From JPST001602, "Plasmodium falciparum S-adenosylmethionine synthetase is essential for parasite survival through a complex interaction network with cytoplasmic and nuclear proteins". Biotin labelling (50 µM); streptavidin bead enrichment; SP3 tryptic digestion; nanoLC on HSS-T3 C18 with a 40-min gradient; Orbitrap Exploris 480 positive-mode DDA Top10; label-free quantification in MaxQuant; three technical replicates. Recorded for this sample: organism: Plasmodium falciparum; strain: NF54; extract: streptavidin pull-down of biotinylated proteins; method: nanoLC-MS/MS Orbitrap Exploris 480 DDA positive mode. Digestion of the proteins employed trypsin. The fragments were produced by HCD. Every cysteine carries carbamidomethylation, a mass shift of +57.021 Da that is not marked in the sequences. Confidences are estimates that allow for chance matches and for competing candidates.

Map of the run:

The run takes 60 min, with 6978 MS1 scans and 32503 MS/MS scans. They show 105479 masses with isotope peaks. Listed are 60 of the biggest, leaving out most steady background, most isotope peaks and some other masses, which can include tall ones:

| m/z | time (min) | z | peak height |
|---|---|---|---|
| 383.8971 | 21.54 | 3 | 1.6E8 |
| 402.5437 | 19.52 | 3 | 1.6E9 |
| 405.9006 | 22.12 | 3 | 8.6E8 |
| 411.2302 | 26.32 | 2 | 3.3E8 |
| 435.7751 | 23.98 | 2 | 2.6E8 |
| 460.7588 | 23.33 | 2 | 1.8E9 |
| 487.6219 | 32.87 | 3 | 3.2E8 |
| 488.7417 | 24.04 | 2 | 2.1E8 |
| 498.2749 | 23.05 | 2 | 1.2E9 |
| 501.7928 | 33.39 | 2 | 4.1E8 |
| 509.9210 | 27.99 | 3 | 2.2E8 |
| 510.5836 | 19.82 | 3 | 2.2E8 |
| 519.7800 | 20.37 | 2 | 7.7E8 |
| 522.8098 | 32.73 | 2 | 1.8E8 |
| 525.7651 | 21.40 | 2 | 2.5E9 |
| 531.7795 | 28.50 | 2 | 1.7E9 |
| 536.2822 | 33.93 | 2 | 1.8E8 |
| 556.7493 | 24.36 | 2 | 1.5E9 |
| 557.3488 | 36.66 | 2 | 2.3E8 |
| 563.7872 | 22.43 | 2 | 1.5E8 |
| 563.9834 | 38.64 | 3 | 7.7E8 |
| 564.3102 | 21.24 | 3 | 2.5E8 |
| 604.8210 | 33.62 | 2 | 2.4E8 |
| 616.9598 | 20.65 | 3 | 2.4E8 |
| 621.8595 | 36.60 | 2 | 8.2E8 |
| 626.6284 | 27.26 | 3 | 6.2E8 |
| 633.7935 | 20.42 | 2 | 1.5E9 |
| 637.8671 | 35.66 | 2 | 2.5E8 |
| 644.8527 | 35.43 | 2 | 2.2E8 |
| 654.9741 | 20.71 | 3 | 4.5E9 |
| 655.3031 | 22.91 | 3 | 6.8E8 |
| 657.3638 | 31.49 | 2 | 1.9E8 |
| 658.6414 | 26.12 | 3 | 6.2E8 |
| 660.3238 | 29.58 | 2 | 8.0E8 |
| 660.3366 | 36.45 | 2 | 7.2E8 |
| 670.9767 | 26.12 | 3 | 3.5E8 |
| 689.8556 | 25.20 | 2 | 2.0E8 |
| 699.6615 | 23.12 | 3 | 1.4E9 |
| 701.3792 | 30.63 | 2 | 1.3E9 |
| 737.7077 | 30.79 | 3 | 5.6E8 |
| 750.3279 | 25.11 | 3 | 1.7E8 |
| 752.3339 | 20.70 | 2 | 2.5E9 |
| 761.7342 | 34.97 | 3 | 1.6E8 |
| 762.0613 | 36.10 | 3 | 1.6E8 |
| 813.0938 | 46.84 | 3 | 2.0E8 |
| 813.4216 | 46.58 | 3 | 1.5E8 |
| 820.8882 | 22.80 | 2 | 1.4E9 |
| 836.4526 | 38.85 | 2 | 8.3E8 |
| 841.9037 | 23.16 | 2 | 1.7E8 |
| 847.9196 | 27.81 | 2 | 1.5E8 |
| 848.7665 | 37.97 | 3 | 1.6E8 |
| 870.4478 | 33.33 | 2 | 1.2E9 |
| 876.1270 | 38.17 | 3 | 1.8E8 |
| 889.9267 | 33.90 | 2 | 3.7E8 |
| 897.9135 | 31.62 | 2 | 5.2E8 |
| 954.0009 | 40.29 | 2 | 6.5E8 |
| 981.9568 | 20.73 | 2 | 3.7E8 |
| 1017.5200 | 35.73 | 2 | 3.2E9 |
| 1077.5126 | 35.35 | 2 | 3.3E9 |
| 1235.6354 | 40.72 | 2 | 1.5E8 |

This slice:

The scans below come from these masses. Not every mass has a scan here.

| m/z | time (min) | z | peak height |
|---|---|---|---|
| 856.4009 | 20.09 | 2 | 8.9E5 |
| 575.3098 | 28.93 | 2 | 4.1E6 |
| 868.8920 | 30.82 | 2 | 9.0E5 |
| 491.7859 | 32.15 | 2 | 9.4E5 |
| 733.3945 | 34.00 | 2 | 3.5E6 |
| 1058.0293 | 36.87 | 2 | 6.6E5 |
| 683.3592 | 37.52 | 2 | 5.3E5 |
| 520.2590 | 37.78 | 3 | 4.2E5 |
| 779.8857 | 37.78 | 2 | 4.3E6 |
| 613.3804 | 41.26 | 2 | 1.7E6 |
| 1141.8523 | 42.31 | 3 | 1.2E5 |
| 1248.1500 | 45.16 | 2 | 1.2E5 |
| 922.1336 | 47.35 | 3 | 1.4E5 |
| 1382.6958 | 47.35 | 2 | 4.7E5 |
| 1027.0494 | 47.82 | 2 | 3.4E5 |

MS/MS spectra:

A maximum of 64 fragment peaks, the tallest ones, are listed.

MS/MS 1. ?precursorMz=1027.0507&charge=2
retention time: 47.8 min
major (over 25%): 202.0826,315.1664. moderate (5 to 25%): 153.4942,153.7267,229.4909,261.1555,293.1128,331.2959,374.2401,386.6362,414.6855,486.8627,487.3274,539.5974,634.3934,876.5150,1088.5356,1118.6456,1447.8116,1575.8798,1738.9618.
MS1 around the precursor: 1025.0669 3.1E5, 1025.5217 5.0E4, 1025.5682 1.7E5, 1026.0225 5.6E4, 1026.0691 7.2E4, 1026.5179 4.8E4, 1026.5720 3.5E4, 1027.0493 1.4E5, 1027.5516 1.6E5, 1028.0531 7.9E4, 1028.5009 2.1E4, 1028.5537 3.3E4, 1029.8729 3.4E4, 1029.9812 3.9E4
Likeliest peptide: SNIYETNILEELFILNK
Assignment confidence: 0.99
Peak labels: [(202.08, "b2"), (261.16, "y2"), (293.11, "internal YE"), (315.17, "b3"), (374.24, "y3"), (487.33, "y4"), (634.39, "y5"), (876.52, "y7"), (1118.65, "y9")]

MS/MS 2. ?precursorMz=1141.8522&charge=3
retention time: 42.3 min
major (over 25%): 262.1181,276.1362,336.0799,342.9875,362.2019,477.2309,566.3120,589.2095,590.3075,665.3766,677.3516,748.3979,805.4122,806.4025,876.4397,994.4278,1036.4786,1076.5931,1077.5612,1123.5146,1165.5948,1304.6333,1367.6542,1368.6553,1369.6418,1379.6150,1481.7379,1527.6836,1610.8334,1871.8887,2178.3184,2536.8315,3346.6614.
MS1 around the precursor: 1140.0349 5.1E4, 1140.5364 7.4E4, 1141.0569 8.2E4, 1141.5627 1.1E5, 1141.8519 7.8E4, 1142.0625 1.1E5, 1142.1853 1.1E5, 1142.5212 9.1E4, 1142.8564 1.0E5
Likeliest peptide: FNVGEATDCPVFDGLFQFQQSCAGASIDGASK
Assignment confidence: 0.90
Peak labels: [(262.12, "b2"), (362.20, "y4"), (477.23, "y5"), (590.31, "y6"), (677.35, "y7"), (748.40, "y8"), (805.41, "y9"), (876.44, "y10"), (1036.48, "y11"), (1123.51, "y12"), (1379.62, "y14")]

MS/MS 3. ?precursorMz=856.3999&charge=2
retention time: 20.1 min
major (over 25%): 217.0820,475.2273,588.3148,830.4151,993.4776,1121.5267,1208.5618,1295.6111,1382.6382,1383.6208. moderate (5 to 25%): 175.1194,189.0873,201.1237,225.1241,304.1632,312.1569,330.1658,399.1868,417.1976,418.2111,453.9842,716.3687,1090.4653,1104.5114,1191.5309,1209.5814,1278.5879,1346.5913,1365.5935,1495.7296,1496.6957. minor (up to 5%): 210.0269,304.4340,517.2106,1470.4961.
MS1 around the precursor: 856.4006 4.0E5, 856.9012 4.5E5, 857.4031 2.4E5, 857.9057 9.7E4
Likeliest peptide: SELSSSQYNQIGNER
Assignment confidence: 0.99
Peak labels: [(175.12, "y1"), (189.09, "a2"), (201.12, "internal LS"), (217.08, "b2"), (304.16, "y2"), (312.16, "b3-H2O"), (330.17, "b3"), (399.19, "b4-H2O"), (417.20, "b4"), (418.21, "y3"), (475.23, "y4"), (588.31, "y5"), (716.37, "y6"), (830.42, "y7"), (993.48, "y8"), (1104.51, "y9-NH3"), (1121.53, "y9"), (1191.53, "y10-NH3"), (1208.56, "y10"), (1278.59, "y11-NH3"), (1295.61, "y11"), (1365.59, "y12-NH3"), (1382.64, "y12"), (1495.73, "y13")]

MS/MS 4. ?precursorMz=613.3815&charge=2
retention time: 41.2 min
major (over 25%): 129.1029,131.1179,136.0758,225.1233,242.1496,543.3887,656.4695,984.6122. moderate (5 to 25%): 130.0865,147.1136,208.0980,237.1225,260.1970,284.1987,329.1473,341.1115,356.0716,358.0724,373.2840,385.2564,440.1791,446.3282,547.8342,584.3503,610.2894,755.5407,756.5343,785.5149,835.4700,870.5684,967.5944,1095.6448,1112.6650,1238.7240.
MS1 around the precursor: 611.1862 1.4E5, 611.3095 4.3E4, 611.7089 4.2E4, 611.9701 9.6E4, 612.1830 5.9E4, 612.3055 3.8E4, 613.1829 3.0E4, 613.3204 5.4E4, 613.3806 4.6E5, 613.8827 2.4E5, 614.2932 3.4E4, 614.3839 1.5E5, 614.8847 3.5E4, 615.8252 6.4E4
Likeliest peptide: LQNDVLGLLLK
Assignment confidence: 0.99
Peak labels: [(129.10, "y1-H2O"), (130.09, "y1-NH3"), (147.11, "y1"), (225.12, "b2-NH3"), (242.15, "b2"), (260.20, "y2"), (284.20, "internal LGL"), (329.15, "internal NDV"), (373.28, "y3"), (543.39, "y5"), (547.83, "y10-H2O²⁺"), (656.47, "y6"), (755.54, "y7"), (835.47, "b8-H2O"), (870.57, "y8"), (967.59, "y9-NH3"), (984.61, "y9"), (1095.64, "y10-NH3"), (1112.67, "y10")]

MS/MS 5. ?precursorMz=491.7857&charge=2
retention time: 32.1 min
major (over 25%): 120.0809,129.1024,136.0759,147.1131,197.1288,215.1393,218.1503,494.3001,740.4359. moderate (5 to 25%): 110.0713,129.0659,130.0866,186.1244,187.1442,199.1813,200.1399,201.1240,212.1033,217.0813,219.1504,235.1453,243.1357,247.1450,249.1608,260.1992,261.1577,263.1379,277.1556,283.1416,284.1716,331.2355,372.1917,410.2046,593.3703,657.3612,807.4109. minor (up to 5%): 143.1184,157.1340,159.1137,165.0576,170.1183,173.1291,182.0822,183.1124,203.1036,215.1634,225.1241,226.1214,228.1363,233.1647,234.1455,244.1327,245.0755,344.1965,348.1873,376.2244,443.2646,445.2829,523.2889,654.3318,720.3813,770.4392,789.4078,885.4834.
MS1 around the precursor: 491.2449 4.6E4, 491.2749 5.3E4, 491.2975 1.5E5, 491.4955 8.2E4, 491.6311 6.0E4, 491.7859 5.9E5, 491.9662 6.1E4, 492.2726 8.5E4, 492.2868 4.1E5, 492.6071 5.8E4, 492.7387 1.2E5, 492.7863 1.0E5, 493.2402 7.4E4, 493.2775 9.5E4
Likeliest peptide: EIFVYLAK
Assignment confidence: 0.98
Peak labels: [(120.08, "Imm-F"), (129.10, "y1-H2O"), (130.09, "y1-NH3"), (136.08, "Imm-Y"), (147.11, "y1"), (200.14, "y2-H2O"), (201.12, "y2-NH3"), (215.14, "a2"), (218.15, "y2"), (219.15, "internal FV-CO"), (225.12, "b2-H2O"), (235.15, "internal VY-CO"), (243.14, "b2"), (247.15, "internal FV"), (249.16, "internal YL-CO"), (263.14, "internal VY"), (277.16, "internal YL"), (331.24, "y3"), (372.19, "b3-H2O"), (376.22, "internal VYL"), (494.30, "y4"), (593.37, "y5"), (740.44, "y6")]

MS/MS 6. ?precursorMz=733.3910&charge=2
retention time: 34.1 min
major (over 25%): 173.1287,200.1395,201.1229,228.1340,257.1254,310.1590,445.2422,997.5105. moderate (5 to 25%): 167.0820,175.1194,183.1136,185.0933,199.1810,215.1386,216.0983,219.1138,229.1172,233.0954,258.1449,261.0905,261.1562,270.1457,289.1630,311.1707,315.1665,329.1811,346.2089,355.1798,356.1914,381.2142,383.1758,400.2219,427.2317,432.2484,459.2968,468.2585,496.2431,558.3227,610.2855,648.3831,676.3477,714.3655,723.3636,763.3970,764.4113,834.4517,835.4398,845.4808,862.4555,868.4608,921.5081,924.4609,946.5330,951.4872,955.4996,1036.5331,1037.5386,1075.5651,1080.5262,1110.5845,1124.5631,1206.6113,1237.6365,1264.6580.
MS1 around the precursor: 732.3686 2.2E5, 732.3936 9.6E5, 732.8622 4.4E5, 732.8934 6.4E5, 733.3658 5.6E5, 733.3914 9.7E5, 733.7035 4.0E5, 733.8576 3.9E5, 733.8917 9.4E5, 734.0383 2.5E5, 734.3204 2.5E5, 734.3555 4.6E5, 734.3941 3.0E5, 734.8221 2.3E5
Likeliest peptide: GAQVLEFYIPSNK
Assignment confidence: 0.99
Peak labels: [(257.13, "b3"), (261.16, "y2"), (356.19, "b4"), (427.23, "y4-H2O"), (445.24, "y4"), (558.32, "y5"), (868.46, "y7"), (997.51, "y8"), (1110.58, "y9")]

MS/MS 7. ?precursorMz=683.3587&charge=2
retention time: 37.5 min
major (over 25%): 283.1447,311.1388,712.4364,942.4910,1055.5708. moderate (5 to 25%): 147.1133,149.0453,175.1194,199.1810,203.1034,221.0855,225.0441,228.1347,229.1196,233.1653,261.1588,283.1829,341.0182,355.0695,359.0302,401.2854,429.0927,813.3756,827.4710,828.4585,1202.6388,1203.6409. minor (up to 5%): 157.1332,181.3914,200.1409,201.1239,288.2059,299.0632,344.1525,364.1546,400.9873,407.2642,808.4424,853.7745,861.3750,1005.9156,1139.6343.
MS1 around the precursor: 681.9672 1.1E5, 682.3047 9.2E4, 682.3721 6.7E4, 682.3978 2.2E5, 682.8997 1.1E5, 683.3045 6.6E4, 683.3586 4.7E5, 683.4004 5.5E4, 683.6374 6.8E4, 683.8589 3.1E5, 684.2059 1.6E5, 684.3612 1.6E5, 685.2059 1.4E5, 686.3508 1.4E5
Likeliest peptide: YFIDDPVDIIR
Assignment confidence: 0.99
Peak labels: [(175.12, "y1"), (201.12, "internal ID-CO"), (229.12, "internal ID"), (233.17, "internal FI-CO"), (261.16, "internal FI"), (283.14, "a2"), (288.21, "y2"), (311.14, "b2"), (401.29, "y3"), (712.44, "y6"), (827.47, "y7"), (942.49, "y8"), (1055.57, "y9"), (1202.64, "y10"), (1203.64, "y10 iso1")]

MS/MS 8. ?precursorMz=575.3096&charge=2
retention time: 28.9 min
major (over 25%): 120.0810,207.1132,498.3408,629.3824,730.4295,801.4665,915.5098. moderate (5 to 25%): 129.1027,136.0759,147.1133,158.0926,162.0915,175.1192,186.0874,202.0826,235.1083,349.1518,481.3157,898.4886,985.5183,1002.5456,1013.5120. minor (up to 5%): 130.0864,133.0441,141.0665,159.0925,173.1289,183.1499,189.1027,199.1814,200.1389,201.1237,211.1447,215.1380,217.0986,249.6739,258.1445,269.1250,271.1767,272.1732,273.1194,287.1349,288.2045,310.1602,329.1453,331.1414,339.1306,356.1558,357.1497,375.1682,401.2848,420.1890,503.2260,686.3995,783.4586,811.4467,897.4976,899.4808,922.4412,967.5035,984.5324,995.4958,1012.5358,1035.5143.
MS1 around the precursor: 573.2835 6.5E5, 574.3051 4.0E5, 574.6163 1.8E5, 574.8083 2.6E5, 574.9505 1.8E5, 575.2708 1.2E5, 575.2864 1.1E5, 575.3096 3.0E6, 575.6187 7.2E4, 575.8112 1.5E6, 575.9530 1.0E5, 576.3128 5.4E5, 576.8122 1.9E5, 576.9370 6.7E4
Likeliest peptide: FSNATMPIIR
Assignment confidence: 0.99
Peak labels: [(120.08, "Imm-F"), (158.09, "y1-NH3"), (175.12, "y1"), (183.15, "internal PI-CO"), (186.09, "internal NA"), (202.08, "internal SN"), (207.11, "a2"), (211.14, "internal PI"), (217.10, "b2-H2O"), (235.11, "b2"), (269.13, "internal NAT-H2O"), (271.18, "y2-NH3"), (273.12, "internal SNA"), (287.13, "internal NAT"), (288.20, "y2"), (331.14, "b3-H2O"), (349.15, "b3"), (401.28, "y3"), (420.19, "b4"), (481.32, "y4-NH3"), (498.34, "y4"), (503.23, "b5-H2O"), (629.38, "y5"), (730.43, "y6"), (783.46, "y7-H2O"), (801.47, "y7"), (897.50, "y8-H2O"), (898.49, "y8-NH3"), (915.51, "y8"), (984.53, "y9-H2O"), (985.52, "y9-NH3"), (1002.55, "y9")]

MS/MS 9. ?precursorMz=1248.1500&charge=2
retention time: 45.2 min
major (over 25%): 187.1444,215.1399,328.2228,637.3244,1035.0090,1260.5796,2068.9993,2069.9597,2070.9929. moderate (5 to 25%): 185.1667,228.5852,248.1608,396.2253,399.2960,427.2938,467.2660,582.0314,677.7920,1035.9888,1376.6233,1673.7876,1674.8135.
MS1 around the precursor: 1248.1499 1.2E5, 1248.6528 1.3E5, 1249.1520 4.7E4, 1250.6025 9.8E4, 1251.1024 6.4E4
Likeliest peptide: TLLVPGAGIANIDTFFNNPYETK
Assignment confidence: 0.90
Peak labels: [(187.14, "a2"), (215.14, "b2"), (248.16, "y2"), (328.22, "b3"), (396.23, "internal PGAGI"), (399.30, "a4"), (427.29, "b4"), (467.27, "internal PGAGIA"), (637.32, "y5"), (1035.01, "y19²⁺"), (1260.58, "y10"), (1673.79, "y14"), (2069.00, "y19")]

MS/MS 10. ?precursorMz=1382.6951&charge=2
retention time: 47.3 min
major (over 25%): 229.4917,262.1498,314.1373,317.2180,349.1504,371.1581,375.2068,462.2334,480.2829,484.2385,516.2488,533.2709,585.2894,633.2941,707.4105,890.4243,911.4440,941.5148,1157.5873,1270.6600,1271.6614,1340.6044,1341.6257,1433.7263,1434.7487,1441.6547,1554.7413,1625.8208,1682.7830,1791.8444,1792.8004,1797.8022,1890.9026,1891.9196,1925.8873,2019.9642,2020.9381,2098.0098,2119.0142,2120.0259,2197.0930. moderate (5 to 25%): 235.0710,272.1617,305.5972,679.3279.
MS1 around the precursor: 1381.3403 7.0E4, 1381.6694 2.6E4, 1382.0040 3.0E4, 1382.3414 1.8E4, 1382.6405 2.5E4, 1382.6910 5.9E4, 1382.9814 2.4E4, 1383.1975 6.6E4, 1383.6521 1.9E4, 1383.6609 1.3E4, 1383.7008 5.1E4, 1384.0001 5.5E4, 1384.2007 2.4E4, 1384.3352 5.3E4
Likeliest peptide: ALSNFLVEVDNEYITDSFNLYGLK
Assignment confidence: 0.99
Peak labels: [(272.16, "b3"), (317.22, "y3"), (349.15, "internal SNF"), (462.23, "internal LSNF"), (480.28, "y4"), (516.25, "b5-NH3"), (533.27, "b5"), (707.41, "y6"), (941.51, "y8"), (1157.59, "y10"), (1270.66, "y11"), (1271.66, "y11 iso1"), (1433.73, "y12"), (1791.84, "y15"), (1890.90, "y16"), (1891.92, "y16 iso1"), (2019.96, "y17"), (2119.01, "y18"), (2120.03, "y18 iso1")]

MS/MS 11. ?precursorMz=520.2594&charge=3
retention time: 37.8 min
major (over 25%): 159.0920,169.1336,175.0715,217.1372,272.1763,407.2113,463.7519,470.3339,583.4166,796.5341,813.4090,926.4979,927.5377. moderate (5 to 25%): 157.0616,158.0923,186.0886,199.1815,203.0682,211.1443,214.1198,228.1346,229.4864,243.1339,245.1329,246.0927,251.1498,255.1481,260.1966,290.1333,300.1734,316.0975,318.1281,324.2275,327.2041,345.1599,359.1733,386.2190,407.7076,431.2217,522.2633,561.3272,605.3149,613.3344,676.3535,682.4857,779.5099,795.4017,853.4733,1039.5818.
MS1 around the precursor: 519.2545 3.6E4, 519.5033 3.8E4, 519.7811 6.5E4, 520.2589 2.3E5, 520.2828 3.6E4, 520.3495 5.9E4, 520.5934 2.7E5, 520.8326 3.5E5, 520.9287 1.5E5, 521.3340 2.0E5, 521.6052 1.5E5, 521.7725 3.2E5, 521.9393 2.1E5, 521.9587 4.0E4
Likeliest peptide: DSMWILHDLETAK
Assignment confidence: 0.99
Peak labels: [(159.09, "Imm-W"), (175.07, "a2"), (203.07, "b2"), (316.10, "b3-H2O"), (407.21, "y7²⁺"), (463.75, "y8²⁺"), (561.33, "y5"), (613.33, "y10²⁺"), (676.35, "y6"), (795.40, "y7-H2O"), (813.41, "y7"), (926.50, "y8"), (1039.58, "y9")]
Another precursor seems to contribute: LMNVIPLIK, charge 2, m/z 520.83; its peaks: b2 245.13, y2 260.20, b3 359.17, y4 470.33, y5 583.42, y6 682.49, y7 796.53

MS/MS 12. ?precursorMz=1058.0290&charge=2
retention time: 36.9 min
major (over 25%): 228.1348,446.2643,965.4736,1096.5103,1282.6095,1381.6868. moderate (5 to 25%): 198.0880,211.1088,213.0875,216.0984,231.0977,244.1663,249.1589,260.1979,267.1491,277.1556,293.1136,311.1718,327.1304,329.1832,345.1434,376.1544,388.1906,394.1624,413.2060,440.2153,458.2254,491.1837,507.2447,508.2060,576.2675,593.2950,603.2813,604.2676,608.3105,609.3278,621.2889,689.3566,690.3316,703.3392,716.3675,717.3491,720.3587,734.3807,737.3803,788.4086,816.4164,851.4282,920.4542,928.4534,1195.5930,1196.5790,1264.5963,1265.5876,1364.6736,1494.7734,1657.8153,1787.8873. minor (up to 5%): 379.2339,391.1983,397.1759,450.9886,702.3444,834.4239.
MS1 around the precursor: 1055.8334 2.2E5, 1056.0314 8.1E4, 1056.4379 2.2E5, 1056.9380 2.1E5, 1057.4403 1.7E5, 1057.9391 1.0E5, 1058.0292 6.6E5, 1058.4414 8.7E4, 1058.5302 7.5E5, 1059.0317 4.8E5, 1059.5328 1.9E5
Likeliest peptide: LNTEYLVSVMNNQYGELK
Assignment confidence: 0.99
Peak labels: [(198.09, "internal NT-H2O"), (211.11, "b2-NH3"), (213.09, "internal TE-H2O"), (216.10, "internal NT"), (228.13, "b2"), (231.10, "internal TE"), (249.16, "internal YL-CO"), (260.20, "y2"), (277.16, "internal YL"), (293.11, "internal EY"), (311.17, "b3-H2O"), (327.13, "internal NTE-H2O"), (329.18, "b3"), (345.14, "internal NTE"), (376.15, "internal TEY-H2O"), (394.16, "internal TEY"), (440.22, "b4-H2O"), (446.26, "y4"), (458.23, "b4"), (507.24, "internal TEYL"), (508.21, "internal NTEY"), (593.30, "a5"), (603.28, "b5-H2O"), (604.27, "b5-NH3"), (609.33, "y5"), (621.29, "b5"), (716.37, "b6-H2O"), (717.35, "b6-NH3"), (720.36, "y6-NH3"), (734.38, "b6"), (737.38, "y6"), (816.42, "b7-NH3"), (851.43, "y7"), (965.47, "y8"), (1096.51, "y9"), (1195.59, "y10"), (1264.60, "y11-H2O"), (1265.59, "y11-NH3"), (1282.61, "y11"), (1364.67, "y12-NH3"), (1381.69, "y12"), (1494.77, "y13"), (1657.82, "y14")]

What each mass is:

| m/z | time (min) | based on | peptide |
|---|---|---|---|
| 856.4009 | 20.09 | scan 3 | SELSSSQYNQIGNER |
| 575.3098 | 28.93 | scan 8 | FSNATMPIIR |
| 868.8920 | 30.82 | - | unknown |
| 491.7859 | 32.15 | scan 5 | EIFVYLAK |
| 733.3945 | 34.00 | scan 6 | GAQVLEFYIPSNK |
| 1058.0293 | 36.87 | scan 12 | LNTEYLVSVMNNQYGELK |
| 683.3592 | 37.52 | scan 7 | YFIDDPVDIIR |
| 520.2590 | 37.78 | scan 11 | DSMWILHDLETAK |
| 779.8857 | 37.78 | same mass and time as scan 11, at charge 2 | DSMWILHDLETAK |
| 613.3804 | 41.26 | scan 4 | LQNDVLGLLLK |
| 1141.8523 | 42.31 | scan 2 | FNVGEATDCPVFDGLFQFQQSCAGASIDGASK |
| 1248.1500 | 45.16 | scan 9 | TLLVPGAGIANIDTFFNNPYETK |
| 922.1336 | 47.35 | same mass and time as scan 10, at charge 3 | ALSNFLVEVDNEYITDSFNLYGLK |
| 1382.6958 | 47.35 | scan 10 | ALSNFLVEVDNEYITDSFNLYGLK |
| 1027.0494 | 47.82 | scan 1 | SNIYETNILEELFILNK |